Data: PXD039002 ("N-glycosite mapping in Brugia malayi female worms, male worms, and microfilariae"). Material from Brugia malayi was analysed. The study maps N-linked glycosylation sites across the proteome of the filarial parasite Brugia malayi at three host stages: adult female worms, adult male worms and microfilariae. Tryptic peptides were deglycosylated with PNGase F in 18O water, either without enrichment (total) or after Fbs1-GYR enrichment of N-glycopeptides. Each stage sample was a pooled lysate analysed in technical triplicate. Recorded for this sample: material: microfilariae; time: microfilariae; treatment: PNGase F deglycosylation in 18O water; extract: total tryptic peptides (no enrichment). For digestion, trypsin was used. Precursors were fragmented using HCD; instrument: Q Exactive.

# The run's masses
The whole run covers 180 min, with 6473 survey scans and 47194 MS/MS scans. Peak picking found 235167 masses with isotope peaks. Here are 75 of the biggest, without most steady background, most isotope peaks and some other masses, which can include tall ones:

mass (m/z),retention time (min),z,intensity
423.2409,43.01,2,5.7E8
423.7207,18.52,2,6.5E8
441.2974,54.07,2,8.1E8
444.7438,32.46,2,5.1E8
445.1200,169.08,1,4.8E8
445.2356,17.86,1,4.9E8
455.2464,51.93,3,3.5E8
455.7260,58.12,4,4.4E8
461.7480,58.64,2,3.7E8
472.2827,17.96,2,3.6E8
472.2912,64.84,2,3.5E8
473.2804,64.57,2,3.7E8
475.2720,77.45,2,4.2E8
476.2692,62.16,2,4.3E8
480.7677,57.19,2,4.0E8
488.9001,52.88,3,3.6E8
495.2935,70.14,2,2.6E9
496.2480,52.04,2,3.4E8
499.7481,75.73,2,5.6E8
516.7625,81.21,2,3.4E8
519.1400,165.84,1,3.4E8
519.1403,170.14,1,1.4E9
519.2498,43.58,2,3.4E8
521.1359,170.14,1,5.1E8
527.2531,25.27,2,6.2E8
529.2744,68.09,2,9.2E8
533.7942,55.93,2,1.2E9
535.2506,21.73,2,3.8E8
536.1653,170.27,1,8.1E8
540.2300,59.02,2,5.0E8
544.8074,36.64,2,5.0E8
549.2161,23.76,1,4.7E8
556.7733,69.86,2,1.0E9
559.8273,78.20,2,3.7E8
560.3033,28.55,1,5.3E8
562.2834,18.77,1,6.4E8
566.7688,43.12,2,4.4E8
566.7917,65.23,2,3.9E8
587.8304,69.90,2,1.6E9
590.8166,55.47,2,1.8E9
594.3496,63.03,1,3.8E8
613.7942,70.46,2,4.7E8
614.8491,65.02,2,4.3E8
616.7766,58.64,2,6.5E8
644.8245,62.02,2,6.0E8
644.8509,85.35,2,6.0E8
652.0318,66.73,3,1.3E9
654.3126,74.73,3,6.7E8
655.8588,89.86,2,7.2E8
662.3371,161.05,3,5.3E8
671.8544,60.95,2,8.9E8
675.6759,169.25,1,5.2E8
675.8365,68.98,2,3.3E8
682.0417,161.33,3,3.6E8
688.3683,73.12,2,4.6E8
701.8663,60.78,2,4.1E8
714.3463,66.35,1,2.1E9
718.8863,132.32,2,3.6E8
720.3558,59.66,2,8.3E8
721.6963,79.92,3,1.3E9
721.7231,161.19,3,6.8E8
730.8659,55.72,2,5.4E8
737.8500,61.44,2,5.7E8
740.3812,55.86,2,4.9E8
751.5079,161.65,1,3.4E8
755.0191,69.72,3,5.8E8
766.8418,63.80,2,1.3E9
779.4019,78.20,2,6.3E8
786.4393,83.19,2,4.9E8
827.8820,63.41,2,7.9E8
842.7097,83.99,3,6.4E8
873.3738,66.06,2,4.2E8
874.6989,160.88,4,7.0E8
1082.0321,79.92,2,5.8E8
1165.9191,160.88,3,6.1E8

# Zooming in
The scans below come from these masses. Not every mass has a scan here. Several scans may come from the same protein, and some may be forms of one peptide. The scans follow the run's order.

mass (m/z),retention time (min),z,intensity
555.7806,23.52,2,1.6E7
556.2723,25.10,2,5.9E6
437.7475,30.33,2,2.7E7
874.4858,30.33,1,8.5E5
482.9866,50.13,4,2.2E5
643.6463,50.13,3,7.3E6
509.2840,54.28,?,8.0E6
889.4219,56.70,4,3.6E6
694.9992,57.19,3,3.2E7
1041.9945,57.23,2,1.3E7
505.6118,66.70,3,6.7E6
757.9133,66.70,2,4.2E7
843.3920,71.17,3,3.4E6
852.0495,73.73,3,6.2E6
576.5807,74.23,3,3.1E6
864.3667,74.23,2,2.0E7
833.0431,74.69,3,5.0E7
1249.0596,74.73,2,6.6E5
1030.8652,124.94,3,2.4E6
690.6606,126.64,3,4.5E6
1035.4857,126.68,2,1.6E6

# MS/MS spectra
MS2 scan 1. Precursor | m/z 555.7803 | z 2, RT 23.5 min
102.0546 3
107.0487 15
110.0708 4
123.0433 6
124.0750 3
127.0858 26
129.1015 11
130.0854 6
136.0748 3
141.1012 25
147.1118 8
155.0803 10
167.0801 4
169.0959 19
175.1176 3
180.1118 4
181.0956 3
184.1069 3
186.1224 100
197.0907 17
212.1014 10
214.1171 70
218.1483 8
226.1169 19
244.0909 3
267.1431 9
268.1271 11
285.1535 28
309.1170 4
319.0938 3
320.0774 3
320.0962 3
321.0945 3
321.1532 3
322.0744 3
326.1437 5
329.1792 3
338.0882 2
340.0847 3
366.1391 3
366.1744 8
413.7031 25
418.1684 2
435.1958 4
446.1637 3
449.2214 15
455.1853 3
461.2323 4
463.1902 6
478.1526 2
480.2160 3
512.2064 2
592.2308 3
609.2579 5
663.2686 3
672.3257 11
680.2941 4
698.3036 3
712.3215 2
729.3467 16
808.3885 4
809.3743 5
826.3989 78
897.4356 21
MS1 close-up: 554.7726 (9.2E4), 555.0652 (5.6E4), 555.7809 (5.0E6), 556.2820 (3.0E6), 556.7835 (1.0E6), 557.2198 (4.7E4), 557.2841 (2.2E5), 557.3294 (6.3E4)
Peptide call: NVAPGPNNEAK
Assignment confidence: almost certain
Lower-ranked matches: none
Assignments: y1 147.11 | y2 218.15 | y4 461.23 | y6 672.33 | y7 729.35 | y8 826.40 | y8++ 413.70 | y9 897.44 | y9++ 449.22 | b2 214.12 | b3 285.15 | y1-H2O 129.10 | y1-NH3 130.09 | y3-H2O 329.18 | y7-NH3 712.32 | y8-H2O 808.39 | y8-NH3 809.37 | b2-NH3 197.09 | b3-H2O 267.14 | b3-NH3 268.13 | a2 186.12 | internal-PG-CO 127.09 | internal-AP-CO 141.10 | internal-PG 155.08 | internal-AP 169.10 | internal-PN-CO 184.11 | internal-PN 212.10 | internal-APG 226.12 | internal-NE 244.09 | internal-PNN 326.14 | internal-PGPN 366.17 | internal-PNNE 455.19 | internal-PGPNN 480.22 | internal-PGPNNE 609.26 | Imm-E 102.05

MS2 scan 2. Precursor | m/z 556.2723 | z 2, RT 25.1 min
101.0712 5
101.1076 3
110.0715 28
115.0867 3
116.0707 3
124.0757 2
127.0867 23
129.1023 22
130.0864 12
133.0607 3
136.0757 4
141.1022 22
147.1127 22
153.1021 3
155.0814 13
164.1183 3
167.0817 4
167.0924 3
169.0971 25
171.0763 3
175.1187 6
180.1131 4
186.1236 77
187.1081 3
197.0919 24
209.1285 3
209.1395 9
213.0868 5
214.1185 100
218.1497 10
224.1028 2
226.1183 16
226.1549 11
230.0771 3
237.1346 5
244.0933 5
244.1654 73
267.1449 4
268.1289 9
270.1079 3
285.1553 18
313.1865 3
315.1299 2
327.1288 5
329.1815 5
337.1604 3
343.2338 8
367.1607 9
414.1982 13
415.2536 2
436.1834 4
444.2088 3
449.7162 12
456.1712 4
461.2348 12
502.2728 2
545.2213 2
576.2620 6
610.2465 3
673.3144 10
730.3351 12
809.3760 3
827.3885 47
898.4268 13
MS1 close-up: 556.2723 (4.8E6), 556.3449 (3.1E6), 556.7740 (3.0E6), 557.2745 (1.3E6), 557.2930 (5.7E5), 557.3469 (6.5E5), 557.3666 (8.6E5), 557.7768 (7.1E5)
Relative to scan 1, the neutral mass is about 0.98 Da heavier. Shared peaks include that scan's b2, b3, y1, y2 and y4. Moved by the same mass, divided by the ion's charge: scan 1's y6 to 673.31, y7 to 730.34, y8 to 827.39, y8++ to 414.20, y9 to 898.43.
Peptide call: NVAPGPN(deam)NEAK
Assignment confidence: almost certain
Lower-ranked matches: none
Assignments: y1 147.11 | y2 218.15 | y4 461.23 | y5 576.26 | y6 673.31 | y6++ 337.16 | y7 730.34 | y8 827.39 | y8++ 414.20 | y9 898.43 | y9++ 449.72 | b2 214.12 | b3 285.16 | y1-H2O 129.10 | y1-NH3 130.09 | y3-H2O 329.18 | y4-NH3 444.21 | y8-H2O 809.38 | b2-NH3 197.09 | b3-H2O 267.14 | b3-NH3 268.13 | a2 186.12 | internal-PG-CO 127.09 | internal-AP-CO 141.10 | internal-PG 155.08 | internal-AP 169.10 | internal-PN(deam) 213.09 | internal-APG 226.12 | internal-N(deam)N 230.08 | internal-NE 244.09 | internal-GPN(deam) 270.11 | internal-NEA 315.13 | internal-PN(deam)N 327.13 | internal-PGPN(deam) 367.16 | internal-PN(deam)NE 456.17 | internal-PGPN(deam)NE 610.25 | Imm-K 101.11

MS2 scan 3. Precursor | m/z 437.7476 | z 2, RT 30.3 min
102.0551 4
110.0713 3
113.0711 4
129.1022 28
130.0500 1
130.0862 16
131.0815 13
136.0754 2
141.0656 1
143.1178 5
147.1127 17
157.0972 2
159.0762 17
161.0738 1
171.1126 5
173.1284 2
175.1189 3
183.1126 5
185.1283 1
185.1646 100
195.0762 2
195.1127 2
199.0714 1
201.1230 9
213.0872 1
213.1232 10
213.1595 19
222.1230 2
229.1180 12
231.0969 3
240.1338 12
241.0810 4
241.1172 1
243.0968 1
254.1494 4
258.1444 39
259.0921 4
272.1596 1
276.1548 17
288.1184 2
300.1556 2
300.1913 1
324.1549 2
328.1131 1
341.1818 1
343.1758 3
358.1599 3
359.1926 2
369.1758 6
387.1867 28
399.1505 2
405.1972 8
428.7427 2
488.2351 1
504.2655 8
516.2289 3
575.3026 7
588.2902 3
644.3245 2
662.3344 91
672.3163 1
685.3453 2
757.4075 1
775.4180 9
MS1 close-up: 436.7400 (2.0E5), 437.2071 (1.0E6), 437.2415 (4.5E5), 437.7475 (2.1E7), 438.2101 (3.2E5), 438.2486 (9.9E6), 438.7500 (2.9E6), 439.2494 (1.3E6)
Peptide call: VISAVEEK
Assignment confidence: almost certain
Lower-ranked matches: none
Assignments: y1 147.11 | y2 276.15 | y3 405.20 | y4 504.27 | y5 575.30 | y6 662.33 | y7 775.42 | b2 213.16 | b3 300.19 | y1-H2O 129.10 | y1-NH3 130.09 | y2-H2O 258.14 | y3-H2O 387.19 | y6-H2O 644.32 | y7-H2O 757.41 | a2 185.16 | p-H2O++ 428.74 | internal-SA-CO 131.08 | internal-SA-H2O 141.07 | internal-AV-CO 143.12 | internal-SA 159.08 | internal-AV 171.11 | internal-IS-CO 173.13 | internal-IS-H2O 183.11 | internal-IS 201.12 | internal-VE 229.12 | internal-EE-CO 231.10 | internal-EE-H2O 241.08 | internal-ISA-H2O 254.15 | internal-EE 259.09 | internal-ISA 272.16 | internal-AVE 300.16 | internal-VEE 358.16 | Imm-E 102.06

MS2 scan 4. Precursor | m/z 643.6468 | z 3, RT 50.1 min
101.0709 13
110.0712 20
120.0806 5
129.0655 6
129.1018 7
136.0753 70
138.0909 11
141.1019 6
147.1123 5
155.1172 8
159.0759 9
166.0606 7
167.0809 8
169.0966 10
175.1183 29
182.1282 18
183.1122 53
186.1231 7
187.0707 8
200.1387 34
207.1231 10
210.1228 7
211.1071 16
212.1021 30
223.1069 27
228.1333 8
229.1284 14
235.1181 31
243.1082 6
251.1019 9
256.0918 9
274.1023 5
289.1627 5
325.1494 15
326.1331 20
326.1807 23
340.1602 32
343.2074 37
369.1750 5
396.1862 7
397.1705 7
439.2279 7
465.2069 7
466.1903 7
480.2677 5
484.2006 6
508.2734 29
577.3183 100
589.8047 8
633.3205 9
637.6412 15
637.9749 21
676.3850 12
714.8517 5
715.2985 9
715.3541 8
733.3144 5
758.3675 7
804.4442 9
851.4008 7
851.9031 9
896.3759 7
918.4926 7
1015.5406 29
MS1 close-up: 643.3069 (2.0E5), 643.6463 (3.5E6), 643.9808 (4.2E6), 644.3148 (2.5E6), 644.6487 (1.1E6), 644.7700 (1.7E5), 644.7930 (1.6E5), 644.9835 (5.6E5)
Peptide call: QVDASYSYPNQVPHPAR
Assignment confidence: almost certain
Lower-ranked matches: none
Assignments: y1 175.12 | y3 343.21 | y4 480.27 | y5 577.32 | y5++ 289.16 | y6 676.39 | y7 804.44 | y8 918.49 | y9 1015.54 | y9++ 508.27 | y10++ 589.80 | y11++ 633.32 | y12++ 714.85 | y13++ 758.37 | y15++ 851.40 | b2 228.13 | y2-NH3 229.13 | y3-NH3 326.18 | b2-H2O 210.12 | b2-NH3 211.11 | b3-H2O 325.15 | b3-NH3 326.13 | b4-H2O 396.19 | b4-NH3 397.17 | b5-NH3 484.20 | b7-H2O 733.31 | b8-H2O 896.38 | a1 101.07 | a2 200.14 | p-H2O+++ 637.64 | p-NH3+++ 637.97 | internal-PA-CO 141.10 | internal-AS 159.08 | internal-PA 169.10 | internal-DA 187.07 | internal-PH-CO 207.12 | internal-PN 212.10 | internal-SY-CO 223.11 | internal-PH 235.12 | internal-NQ 243.11 | internal-SY 251.10 | internal-DAS-H2O 256.09 | internal-DAS 274.10 | internal-PNQ 340.16 | internal-PNQV 439.23 | Imm-H 110.07 | Imm-Y 136.08 | y12++ 13C 715.35 | y15++ 13C 851.90

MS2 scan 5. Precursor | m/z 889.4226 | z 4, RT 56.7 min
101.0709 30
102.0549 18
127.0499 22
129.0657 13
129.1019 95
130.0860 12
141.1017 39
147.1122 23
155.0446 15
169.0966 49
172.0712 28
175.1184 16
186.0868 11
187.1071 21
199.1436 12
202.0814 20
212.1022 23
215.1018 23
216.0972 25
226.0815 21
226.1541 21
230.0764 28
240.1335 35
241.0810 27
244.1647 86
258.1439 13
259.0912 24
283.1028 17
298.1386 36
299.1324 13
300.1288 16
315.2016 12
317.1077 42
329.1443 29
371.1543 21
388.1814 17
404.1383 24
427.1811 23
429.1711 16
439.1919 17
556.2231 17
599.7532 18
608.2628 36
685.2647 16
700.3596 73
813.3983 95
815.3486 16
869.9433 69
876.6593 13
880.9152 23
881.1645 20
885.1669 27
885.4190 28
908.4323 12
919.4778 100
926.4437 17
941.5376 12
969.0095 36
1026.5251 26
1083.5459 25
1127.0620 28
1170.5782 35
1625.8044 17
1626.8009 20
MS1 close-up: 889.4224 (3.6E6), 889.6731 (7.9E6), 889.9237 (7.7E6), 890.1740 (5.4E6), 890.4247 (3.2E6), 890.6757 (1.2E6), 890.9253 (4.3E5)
Peptide call: GNQEKEENTNASSNDVVLPAEEEEKLPNSSAPK
Assignment confidence: almost certain
Lower-ranked matches: none
Assignments: y1 147.11 | y2 244.16 | y3 315.20 | y7 700.36 | y9 941.54 | y15 1625.80 | y15++ 813.40 | y16++ 869.94 | y17++ 919.48 | y18++ 969.01 | y19++ 1026.53 | y20++ 1083.55 | y21++ 1127.06 | y22++ 1170.58 | b2 172.07 | b3 300.13 | b4 429.17 | b7 815.35 | b11++ 608.26 | y1-H2O 129.10 | y1-NH3 130.09 | y2-H2O 226.15 | b2-NH3 155.04 | b3-NH3 283.10 | b11-NH3++ 599.75 | p-NH3++++ 885.17 | internal-PA-CO 141.10 | internal-PA 169.10 | internal-NA 186.09 | internal-DV-CO 187.11 | internal-VV 199.14 | internal-SN 202.08 | internal-PN 212.10 | internal-DV 215.10 | internal-NT 216.10 | internal-ND 230.08 | internal-EK-H2O 240.13 | internal-EE-H2O 241.08 | internal-EK 258.14 | internal-EE 259.09 | internal-PAE 298.14 | internal-PNS 299.13 | internal-SND 317.11 | internal-NDV 329.14 | internal-SSND 404.14 | internal-PAEE 427.18 | internal-PAEEE 556.22 | internal-PAEEEE 685.26 | Imm-Q 101.07 | Imm-E 102.05 | p-NH3++++ 13C 885.42 | y15 13C 1626.80

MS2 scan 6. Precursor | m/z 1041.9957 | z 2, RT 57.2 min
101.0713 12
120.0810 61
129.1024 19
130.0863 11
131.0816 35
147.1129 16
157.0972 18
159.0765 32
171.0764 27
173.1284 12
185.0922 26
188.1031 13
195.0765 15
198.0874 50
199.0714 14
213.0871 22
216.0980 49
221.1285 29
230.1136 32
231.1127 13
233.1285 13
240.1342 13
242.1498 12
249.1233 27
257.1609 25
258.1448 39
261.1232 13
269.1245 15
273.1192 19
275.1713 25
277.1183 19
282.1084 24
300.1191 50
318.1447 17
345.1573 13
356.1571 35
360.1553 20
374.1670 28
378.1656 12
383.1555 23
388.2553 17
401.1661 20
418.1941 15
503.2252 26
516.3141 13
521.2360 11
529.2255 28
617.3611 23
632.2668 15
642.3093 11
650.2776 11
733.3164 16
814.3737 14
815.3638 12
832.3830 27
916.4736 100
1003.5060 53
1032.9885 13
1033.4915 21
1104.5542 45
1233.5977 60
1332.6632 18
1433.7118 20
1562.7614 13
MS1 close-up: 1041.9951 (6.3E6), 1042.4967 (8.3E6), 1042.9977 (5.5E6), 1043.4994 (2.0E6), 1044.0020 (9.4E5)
Peptide call: SANTFETVETSPSDTQIQK
Assignment confidence: almost certain
Lower-ranked matches: none
Assignments: y1 147.11 | y2 275.17 | y3 388.26 | y4 516.31 | y5 617.36 | y8 916.47 | y9 1003.51 | y10 1104.55 | y11 1233.60 | y12 1332.66 | y13 1433.71 | y14 1562.76 | b2 159.08 | b3 273.12 | b4 374.17 | b5 521.24 | b6 650.28 | y1-H2O 129.10 | y1-NH3 130.09 | y2-H2O 257.16 | y2-NH3 258.14 | b4-H2O 356.16 | b5-H2O 503.23 | b6-H2O 632.27 | b7-H2O 733.32 | b8-H2O 832.38 | a2 131.08 | p-H2O++ 1032.99 | p-NH3++ 1033.49 | internal-SP-CO 157.10 | internal-SP 185.09 | internal-NT-CO 188.10 | internal-NT-H2O 198.09 | internal-NT 216.10 | internal-TF-CO 221.13 | internal-TQ 230.11 | internal-TF-H2O 231.11 | internal-QI 242.15 | internal-TF 249.12 | internal-FE 277.12 | internal-PSD-H2O 282.11 | internal-PSD 300.12 | internal-TFE-H2O 360.16 | internal-TFE 378.17 | internal-PSDT 401.17 | internal-PSDTQ 529.23 | internal-PSDTQI 642.31 | Imm-Q 101.07 | Imm-F 120.08

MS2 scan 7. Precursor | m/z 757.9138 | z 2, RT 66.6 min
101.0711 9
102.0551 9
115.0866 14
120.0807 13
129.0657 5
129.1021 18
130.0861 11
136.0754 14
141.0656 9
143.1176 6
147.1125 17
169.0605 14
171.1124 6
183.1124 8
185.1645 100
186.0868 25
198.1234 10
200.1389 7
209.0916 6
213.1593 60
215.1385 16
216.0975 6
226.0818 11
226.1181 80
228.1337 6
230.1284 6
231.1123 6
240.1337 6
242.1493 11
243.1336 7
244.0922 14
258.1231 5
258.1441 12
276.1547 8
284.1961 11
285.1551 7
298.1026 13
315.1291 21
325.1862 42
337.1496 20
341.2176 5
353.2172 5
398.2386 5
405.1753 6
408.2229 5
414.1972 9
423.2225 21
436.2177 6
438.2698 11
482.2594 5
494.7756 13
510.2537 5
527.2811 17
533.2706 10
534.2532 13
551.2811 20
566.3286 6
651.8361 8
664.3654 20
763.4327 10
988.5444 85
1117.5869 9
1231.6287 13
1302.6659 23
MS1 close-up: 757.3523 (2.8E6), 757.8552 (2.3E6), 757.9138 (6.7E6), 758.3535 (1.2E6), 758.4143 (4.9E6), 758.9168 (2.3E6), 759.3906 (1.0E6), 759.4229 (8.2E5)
Peptide call: IVANEPQVIQFEK
Assignment confidence: almost certain
Lower-ranked matches: none
Assignments: y1 147.11 | y2 276.15 | y3 423.22 | y4 551.28 | y5 664.37 | y6 763.43 | y8 988.54 | y8++ 494.78 | y9 1117.59 | y10 1231.63 | y11 1302.67 | y11++ 651.84 | b2 213.16 | b3 284.20 | b4 398.24 | b5 527.28 | y1-H2O 129.10 | y1-NH3 130.09 | y2-H2O 258.14 | y4-H2O 533.27 | y4-NH3 534.25 | b5-NH3 510.25 | a2 185.16 | internal-VA-CO 143.12 | internal-VA 171.11 | internal-AN 186.09 | internal-PQ-CO 198.12 | internal-QV-CO 200.14 | internal-NE-CO 216.10 | internal-NE-H2O 226.08 | internal-PQ 226.12 | internal-QV 228.13 | internal-IQ 242.15 | internal-NE 244.09 | internal-VAN 285.16 | internal-ANE 315.13 | internal-PQV 325.19 | internal-QVI 341.22 | internal-QFE 405.18 | internal-VANE 414.20 | internal-PQVI 438.27 | internal-PQVIQ 566.33 | Imm-Q 101.07 | Imm-E 102.06 | Imm-F 120.08

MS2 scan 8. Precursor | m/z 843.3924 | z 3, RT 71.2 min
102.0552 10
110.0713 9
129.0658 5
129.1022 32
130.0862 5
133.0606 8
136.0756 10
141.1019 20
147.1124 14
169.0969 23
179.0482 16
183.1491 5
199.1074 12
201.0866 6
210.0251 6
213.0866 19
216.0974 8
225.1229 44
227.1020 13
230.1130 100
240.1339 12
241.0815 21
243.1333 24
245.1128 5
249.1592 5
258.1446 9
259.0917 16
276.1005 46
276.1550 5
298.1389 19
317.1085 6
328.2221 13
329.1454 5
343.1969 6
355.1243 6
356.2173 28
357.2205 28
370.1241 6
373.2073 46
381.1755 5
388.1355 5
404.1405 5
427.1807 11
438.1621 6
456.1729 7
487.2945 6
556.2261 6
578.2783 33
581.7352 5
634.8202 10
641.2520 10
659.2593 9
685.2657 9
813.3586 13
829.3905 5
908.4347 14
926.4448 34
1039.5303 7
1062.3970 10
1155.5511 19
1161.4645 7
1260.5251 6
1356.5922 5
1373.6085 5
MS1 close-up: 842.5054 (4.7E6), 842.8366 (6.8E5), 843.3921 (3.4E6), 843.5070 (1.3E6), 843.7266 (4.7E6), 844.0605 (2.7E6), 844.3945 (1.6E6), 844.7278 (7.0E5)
Peptide call: EENTNASSNDVVLPAEEEEKLPN
Assignment confidence: highly likely
Lower-ranked matches: none
Assignments: y1 133.06 | y2 230.11 | y3 343.20 | y10 1155.55 | y10++ 578.28 | y11++ 634.82 | b2 259.09 | b6 659.26 | b10 1062.40 | b11 1161.46 | b12 1260.53 | b13 1373.61 | y2-NH3 213.09 | y17-H2O++ 926.44 | b2-H2O 241.08 | b3-H2O 355.12 | b4-H2O 456.17 | b6-H2O 641.25 | b13-NH3 1356.59 | a1 102.06 | internal-PAE 298.14 | internal-SND 317.11 | internal-NDV 329.15 | internal-EEE-H2O 370.12 | internal-EEE 388.14 | internal-SSND 404.14 | internal-PAEE 427.18 | internal-PAEEE 556.23 | internal-PAEEEE 685.27

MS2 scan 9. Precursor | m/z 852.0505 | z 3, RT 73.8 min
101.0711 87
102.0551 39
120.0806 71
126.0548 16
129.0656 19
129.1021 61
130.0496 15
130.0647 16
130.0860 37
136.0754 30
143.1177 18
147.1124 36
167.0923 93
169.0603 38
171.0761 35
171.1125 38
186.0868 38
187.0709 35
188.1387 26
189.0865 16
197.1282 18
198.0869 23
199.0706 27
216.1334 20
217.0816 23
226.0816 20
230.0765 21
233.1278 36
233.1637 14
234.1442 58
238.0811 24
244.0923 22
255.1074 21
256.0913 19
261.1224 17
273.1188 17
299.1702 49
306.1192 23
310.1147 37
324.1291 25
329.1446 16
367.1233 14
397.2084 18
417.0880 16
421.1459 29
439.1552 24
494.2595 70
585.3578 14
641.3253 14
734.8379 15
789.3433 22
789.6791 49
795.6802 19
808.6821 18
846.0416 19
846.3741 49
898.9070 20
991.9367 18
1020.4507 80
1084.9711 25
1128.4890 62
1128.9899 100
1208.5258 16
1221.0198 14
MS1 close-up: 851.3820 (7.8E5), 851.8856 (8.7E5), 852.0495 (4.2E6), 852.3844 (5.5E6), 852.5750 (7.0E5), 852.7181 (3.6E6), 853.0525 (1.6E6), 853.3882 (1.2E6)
Peptide call: IGQSEGGENDVFIEH(cam)DEFPYSK
Assignment confidence: about even
Lower-ranked matches: none
Assignments: y1 147.11 | y2 234.14 | y3 397.21 | y4 494.26 | y5 641.33 | y9 1208.53 | y11++ 734.84 | y14++ 898.91 | y16++ 991.94 | y17++ 1020.45 | y18++ 1084.97 | y19++ 1128.49 | y21++ 1221.02 | b2 171.11 | b3 299.17 | y1-H2O 129.10 | y1-NH3 130.09 | y2-H2O 216.13 | a2 143.12 | p-H2O+++ 846.04 | p-NH3+++ 846.37 | internal-EGG-H2O 226.08 | internal-EGG 244.09 | internal-GQS-H2O 255.11 | internal-GQS 273.12 | internal-NDV 329.14 | internal-EH(cam)D-H2O 421.15 | internal-EH(cam)D 439.16 | Imm-Q 101.07 | Imm-E 102.06 | Imm-F 120.08 | Imm-Y 136.08 | y19++ 13C 1128.99

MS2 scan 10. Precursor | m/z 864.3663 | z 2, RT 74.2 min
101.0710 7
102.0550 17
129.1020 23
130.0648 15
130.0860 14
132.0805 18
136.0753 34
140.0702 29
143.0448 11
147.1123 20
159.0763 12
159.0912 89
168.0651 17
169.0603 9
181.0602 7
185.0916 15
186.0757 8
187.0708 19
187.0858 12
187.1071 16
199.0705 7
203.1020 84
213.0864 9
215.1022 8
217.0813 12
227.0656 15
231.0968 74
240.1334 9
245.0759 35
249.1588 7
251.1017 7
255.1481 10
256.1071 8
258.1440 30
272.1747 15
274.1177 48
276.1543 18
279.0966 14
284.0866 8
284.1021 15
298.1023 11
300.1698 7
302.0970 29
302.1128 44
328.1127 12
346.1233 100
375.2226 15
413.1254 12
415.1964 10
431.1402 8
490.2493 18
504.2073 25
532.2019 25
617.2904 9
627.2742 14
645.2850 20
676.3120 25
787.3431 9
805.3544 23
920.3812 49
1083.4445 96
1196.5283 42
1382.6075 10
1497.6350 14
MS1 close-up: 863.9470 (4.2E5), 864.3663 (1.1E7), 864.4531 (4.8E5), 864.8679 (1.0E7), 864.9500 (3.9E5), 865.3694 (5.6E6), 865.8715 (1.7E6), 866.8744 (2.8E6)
Peptide call: TEDWLYDEGEDVEK
Assignment confidence: almost certain
Lower-ranked matches: none
Assignments: y1 147.11 | y2 276.15 | y3 375.22 | y4 490.25 | y6 676.31 | y7 805.35 | y8 920.38 | y9 1083.44 | y10 1196.53 | y11 1382.61 | y12 1497.64 | b2 231.10 | b3 346.12 | b4 532.20 | b5 645.29 | y1-H2O 129.10 | y1-NH3 130.09 | y2-H2O 258.14 | y7-H2O 787.34 | b2-H2O 213.09 | b3-H2O 328.11 | b5-H2O 627.27 | a2 203.10 | a4 504.21 | a5 617.29 | internal-EG-CO 159.08 | internal-EG-H2O 169.06 | internal-EG 187.07 | internal-DV-CO 187.11 | internal-DV 215.10 | internal-ED-CO 217.08 | internal-ED-H2O 227.07 | internal-ED 245.08 | internal-YD-CO 251.10 | internal-WL-CO 272.17 | internal-DW-CO 274.12 | internal-YD 279.10 | internal-DEG-H2O 284.09 | internal-WL 300.17 | internal-DEG 302.10 | internal-DW 302.11 | internal-DWL 415.20 | internal-DEGE 431.14 | Imm-E 102.06 | Imm-Y 136.08 | Imm-W 159.09

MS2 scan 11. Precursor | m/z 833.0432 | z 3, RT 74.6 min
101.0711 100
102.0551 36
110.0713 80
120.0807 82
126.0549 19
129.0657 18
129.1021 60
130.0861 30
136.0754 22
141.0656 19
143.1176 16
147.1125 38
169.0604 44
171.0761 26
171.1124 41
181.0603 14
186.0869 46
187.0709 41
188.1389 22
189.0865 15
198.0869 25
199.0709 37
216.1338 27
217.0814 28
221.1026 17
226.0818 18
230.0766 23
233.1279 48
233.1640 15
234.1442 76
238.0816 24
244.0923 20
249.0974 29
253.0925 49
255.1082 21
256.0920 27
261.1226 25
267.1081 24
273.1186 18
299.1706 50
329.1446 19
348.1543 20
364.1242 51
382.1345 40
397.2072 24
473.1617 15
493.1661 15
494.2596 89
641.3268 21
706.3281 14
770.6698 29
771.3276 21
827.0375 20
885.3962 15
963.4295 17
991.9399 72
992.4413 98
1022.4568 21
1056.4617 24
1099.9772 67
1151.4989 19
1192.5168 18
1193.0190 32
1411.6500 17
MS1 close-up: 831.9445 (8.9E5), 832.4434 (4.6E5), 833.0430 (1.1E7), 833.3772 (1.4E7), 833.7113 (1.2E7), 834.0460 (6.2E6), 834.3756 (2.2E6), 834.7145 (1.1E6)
Peptide call: IGQSEGGENDVFIEHDEFPYSK
Assignment confidence: almost certain
Lower-ranked matches: none
Assignments: y1 147.11 | y2 234.14 | y3 397.21 | y4 494.26 | y5 641.33 | y7 885.40 | y8 1022.46 | y9 1151.50 | y11 1411.65 | y11++ 706.33 | y16++ 963.43 | y17++ 991.94 | y18++ 1056.46 | y19++ 1099.98 | y21++ 1192.52 | b2 171.11 | b3 299.17 | y1-H2O 129.10 | y1-NH3 130.09 | y2-H2O 216.13 | a2 143.12 | p-H2O+++ 827.04 | internal-EG-H2O 169.06 | internal-GQ 186.09 | internal-EG 187.07 | internal-SE-CO 189.09 | internal-SE-H2O 199.07 | internal-SE 217.08 | internal-EN-H2O 226.08 | internal-ND 230.08 | internal-PY-CO 233.13 | internal-EN 244.09 | internal-EH-H2O 249.10 | internal-HD 253.09 | internal-GQS-H2O 255.11 | internal-PY 261.12 | internal-EH 267.11 | internal-GQS 273.12 | internal-NDV 329.14 | internal-PYS 348.15 | internal-EHD-H2O 364.12 | internal-EHD 382.13 | Imm-Q 101.07 | Imm-E 102.06 | Imm-H 110.07 | Imm-F 120.08 | Imm-Y 136.08 | y17++ 13C 992.44 | y21++ 13C 1193.02

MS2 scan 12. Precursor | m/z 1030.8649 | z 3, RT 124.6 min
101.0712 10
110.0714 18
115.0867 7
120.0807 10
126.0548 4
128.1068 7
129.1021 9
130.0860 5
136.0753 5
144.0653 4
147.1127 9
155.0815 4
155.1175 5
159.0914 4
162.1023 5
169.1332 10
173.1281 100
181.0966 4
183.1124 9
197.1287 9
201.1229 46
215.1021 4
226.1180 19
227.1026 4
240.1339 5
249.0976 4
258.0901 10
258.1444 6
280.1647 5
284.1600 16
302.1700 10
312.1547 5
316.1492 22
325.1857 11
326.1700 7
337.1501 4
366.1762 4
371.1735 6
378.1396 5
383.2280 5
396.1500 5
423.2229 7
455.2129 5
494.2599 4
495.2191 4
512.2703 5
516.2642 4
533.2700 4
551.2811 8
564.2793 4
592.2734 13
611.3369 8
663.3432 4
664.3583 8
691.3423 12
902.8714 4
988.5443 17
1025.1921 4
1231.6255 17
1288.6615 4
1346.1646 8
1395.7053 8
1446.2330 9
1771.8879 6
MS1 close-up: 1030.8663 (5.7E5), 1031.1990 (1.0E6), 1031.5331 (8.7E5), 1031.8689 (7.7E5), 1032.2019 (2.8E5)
Against scan 7, this peptide measures about 1575.76 Da heavier. Recurring here: that scan's y1, y3, y4, y5, y8 and y10.
Peptide call: TVTVDLPVEEHVPC(cam)IVANEPQVIQFEK
Assignment confidence: highly likely
Lower-ranked matches: none
Assignments: y1 147.11 | y3 423.22 | y4 551.28 | y5 664.36 | y8 988.54 | y10 1231.63 | y15 1771.89 | b2 201.12 | b3 302.17 | b5 516.26 | y1-H2O 129.10 | y1-NH3 130.09 | y2-H2O 258.14 | y4-H2O 533.27 | b2-H2O 183.11 | b3-H2O 284.16 | b4-H2O 383.23 | b6-H2O 611.34 | a2 173.13 | p-NH3+++ 1025.19 | internal-PV-CO 169.13 | internal-PV 197.13 | internal-VD 215.10 | internal-PQ 226.12 | internal-EP 227.10 | internal-PC(cam) 258.09 | internal-TVD 316.15 | internal-PQV 325.19 | internal-DLP 326.17 | internal-EHV 366.18 | internal-PC(cam)I 371.17 | internal-EEH-H2O 378.14 | internal-EEH 396.15 | internal-PVEE 455.21 | internal-VEEH 495.22 | internal-PVEEH 592.27 | internal-PVEEHV 691.34 | Imm-Q 101.07 | Imm-H 110.07 | Imm-F 120.08

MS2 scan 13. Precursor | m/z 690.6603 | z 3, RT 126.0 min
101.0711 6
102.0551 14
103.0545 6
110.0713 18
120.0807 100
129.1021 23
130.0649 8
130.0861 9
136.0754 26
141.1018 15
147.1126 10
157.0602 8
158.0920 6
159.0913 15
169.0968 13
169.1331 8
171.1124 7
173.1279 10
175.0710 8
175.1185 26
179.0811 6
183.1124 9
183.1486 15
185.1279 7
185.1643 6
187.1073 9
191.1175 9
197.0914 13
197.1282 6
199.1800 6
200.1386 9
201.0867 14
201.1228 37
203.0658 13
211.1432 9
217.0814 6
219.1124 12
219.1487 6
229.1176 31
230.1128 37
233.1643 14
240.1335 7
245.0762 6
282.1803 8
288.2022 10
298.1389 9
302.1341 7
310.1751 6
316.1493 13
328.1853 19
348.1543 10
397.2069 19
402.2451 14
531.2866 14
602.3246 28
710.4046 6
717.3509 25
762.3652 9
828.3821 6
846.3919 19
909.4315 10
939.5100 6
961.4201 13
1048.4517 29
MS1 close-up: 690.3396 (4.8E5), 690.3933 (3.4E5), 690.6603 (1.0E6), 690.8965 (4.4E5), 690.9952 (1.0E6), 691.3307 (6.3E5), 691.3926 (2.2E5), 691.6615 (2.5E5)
Peptide call: LSDVFAEFISDEDAENLR
Assignment confidence: almost certain
Lower-ranked matches: none
Assignments: y1 175.12 | y2 288.20 | y3 402.25 | y4 531.29 | y5 602.32 | y6 717.35 | y7 846.39 | y8 961.42 | y9 1048.45 | y14++ 828.38 | b2 201.12 | b3 316.15 | b7 762.37 | b8 909.43 | y1-NH3 158.09 | b2-H2O 183.11 | b3-H2O 298.14 | b4-H2O 397.21 | a2 173.13 | internal-SD-CO 175.07 | internal-FA-CO 191.12 | internal-AE 201.09 | internal-SD 203.07 | internal-DE-CO 217.08 | internal-FA 219.11 | internal-DE 245.08 | internal-SDV 302.13 | internal-FAE 348.15 | Imm-E 102.06 | Imm-F 120.08

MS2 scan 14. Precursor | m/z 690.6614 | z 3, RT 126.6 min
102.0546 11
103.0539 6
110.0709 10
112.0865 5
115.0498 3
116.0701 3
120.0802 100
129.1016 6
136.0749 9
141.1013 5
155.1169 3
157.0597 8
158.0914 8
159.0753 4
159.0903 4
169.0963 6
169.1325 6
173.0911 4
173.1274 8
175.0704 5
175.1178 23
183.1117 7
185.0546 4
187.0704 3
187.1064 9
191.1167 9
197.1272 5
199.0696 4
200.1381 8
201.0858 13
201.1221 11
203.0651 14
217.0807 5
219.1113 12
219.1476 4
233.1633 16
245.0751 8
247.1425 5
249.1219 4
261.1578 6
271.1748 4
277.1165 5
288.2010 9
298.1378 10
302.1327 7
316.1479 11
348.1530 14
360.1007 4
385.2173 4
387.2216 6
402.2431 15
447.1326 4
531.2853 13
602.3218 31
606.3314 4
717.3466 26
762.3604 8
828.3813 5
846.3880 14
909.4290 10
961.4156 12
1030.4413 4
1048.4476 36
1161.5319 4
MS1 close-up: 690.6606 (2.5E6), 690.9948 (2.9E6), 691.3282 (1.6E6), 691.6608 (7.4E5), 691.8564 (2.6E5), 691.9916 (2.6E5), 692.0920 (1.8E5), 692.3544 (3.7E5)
Same precursor as scan 13. Shared peaks include that scan's y3, y4, y5, y6, y7, y8, y9 and y14++.
Peptide call: LSDVFAEFISDEDAENLR
Assignment confidence: almost certain
Lower-ranked matches: none
Assignments: y1 175.12 | y2 288.20 | y3 402.24 | y4 531.29 | y5 602.32 | y6 717.35 | y7 846.39 | y8 961.42 | y9 1048.45 | y10 1161.53 | y14++ 828.38 | b2 201.12 | b3 316.15 | b7 762.36 | b8 909.43 | y1-NH3 158.09 | y2-NH3 271.17 | y3-NH3 385.22 | y9-H2O 1030.44 | b2-H2O 183.11 | b3-H2O 298.14 | a2 173.13 | internal-DA-CO 159.08 | internal-AE-CO 173.09 | internal-SD-CO 175.07 | internal-SD-H2O 185.05 | internal-DA 187.07 | internal-FA-CO 191.12 | internal-AE 201.09 | internal-SD 203.07 | internal-DE-CO 217.08 | internal-FA 219.11 | internal-VF-CO 219.15 | internal-FI-CO 233.16 | internal-DE 245.08 | internal-VF 247.14 | internal-EF-CO 249.12 | internal-FI 261.16 | internal-EF 277.12 | internal-SDV 302.13 | internal-FAE 348.15 | internal-DED 360.10 | internal-SDED 447.13 | Imm-E 102.05 | Imm-R-NH3 112.09 | Imm-F 120.08

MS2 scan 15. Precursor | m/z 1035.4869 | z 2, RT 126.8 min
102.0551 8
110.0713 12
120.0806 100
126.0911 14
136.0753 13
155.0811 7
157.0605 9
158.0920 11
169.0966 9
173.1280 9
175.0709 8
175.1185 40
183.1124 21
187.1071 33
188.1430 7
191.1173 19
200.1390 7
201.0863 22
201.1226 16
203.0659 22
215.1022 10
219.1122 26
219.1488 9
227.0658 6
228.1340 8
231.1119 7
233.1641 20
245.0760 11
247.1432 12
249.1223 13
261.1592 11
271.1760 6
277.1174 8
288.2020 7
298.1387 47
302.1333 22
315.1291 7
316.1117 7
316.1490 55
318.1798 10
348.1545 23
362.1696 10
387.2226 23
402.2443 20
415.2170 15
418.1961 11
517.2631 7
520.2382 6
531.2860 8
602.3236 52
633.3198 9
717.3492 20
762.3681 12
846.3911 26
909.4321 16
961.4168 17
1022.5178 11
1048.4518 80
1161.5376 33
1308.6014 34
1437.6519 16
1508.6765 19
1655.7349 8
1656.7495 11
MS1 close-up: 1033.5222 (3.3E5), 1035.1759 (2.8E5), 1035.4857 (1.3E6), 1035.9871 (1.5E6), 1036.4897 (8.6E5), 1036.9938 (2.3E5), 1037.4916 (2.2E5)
The same neutral mass as scan 13, in a different charge state. Shared peaks include that scan's y2, y3, y4, y5, y6, y7, y8 and y9.
Peptide call: LSDVFAEFISDEDAENLR
Assignment confidence: almost certain
Lower-ranked matches: none
Assignments: y1 175.12 | y2 288.20 | y3 402.24 | y4 531.29 | y5 602.32 | y6 717.35 | y7 846.39 | y8 961.42 | y9 1048.45 | y10 1161.54 | y11 1308.60 | y12 1437.65 | y13 1508.68 | y14 1655.73 | b2 201.12 | b3 316.15 | b4 415.22 | b6 633.32 | b7 762.37 | b8 909.43 | b9 1022.52 | y1-NH3 158.09 | y2-NH3 271.18 | b2-H2O 183.11 | b3-H2O 298.14 | a2 173.13 | a4 387.22 | internal-SD-CO 175.07 | internal-DV-CO 187.11 | internal-FA-CO 191.12 | internal-NL-CO 200.14 | internal-AE 201.09 | internal-SD 203.07 | internal-DV 215.10 | internal-FA 219.11 | internal-VF-CO 219.15 | internal-DE-H2O 227.07 | internal-NL 228.13 | internal-FI-CO 233.16 | internal-DE 245.08 | internal-VF 247.14 | internal-EF-CO 249.12 | internal-FI 261.16 | internal-EF 277.12 | internal-SDV 302.13 | internal-AEN 315.13 | internal-EDA 316.11 | internal-VFA 318.18 | internal-FAE 348.15 | internal-DVF 362.17 | Imm-E 102.06 | Imm-F 120.08 | y14 13C 1656.75

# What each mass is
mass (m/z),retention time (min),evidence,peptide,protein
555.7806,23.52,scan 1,NVAPGPNNEAK,bma-hsp-110
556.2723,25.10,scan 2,NVAPGPN(deam)NEAK,bma-hsp-110
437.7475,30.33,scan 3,VISAVEEK,bma-hsp-110
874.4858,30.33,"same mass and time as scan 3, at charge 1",VISAVEEK,bma-hsp-110
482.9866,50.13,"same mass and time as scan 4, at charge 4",QVDASYSYPNQVPHPAR,bma-hsp-110
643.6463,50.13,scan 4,QVDASYSYPNQVPHPAR,bma-hsp-110
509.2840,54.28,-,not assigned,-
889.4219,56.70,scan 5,GNQEKEENTNASSNDVVLPAEEEEKLPNSSAPK,bma-hsp-110
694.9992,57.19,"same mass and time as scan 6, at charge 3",SANTFETVETSPSDTQIQK,bma-hsp-110
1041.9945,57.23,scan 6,SANTFETVETSPSDTQIQK,bma-hsp-110
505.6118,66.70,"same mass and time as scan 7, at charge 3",IVANEPQVIQFEK,bma-hsp-110
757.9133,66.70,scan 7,IVANEPQVIQFEK,bma-hsp-110
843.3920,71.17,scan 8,EENTNASSNDVVLPAEEEEKLPN,bma-hsp-110
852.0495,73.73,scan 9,IGQSEGGENDVFIEH(cam)DEFPYSK (uncertain),"bma-hsp-110, if the peptide is right"
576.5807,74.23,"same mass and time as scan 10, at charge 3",TEDWLYDEGEDVEK,bma-hsp-110
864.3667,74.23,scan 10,TEDWLYDEGEDVEK,bma-hsp-110
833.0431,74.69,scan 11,IGQSEGGENDVFIEHDEFPYSK,bma-hsp-110
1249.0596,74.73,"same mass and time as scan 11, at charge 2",IGQSEGGENDVFIEHDEFPYSK,bma-hsp-110
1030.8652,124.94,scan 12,TVTVDLPVEEHVPC(cam)IVANEPQVIQFEK,bma-hsp-110
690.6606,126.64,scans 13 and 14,LSDVFAEFISDEDAENLR,bma-hsp-110
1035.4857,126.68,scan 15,LSDVFAEFISDEDAENLR,bma-hsp-110

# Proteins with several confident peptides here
- Scans 1, 2, 3, 4, 5, 6, 7, 8, 10, 11, 12, 13, 14 and 15: 11 peptides of BMA-HSP-110 (bma-hsp-110, A0A0K0IYH1). These scans cover residues 411-432, 443-459, 468-478, 496-514, 526-558, 561-587, 617-634, 640-653 and 719-726 of its 817 residues. Scan 9 may belong here too.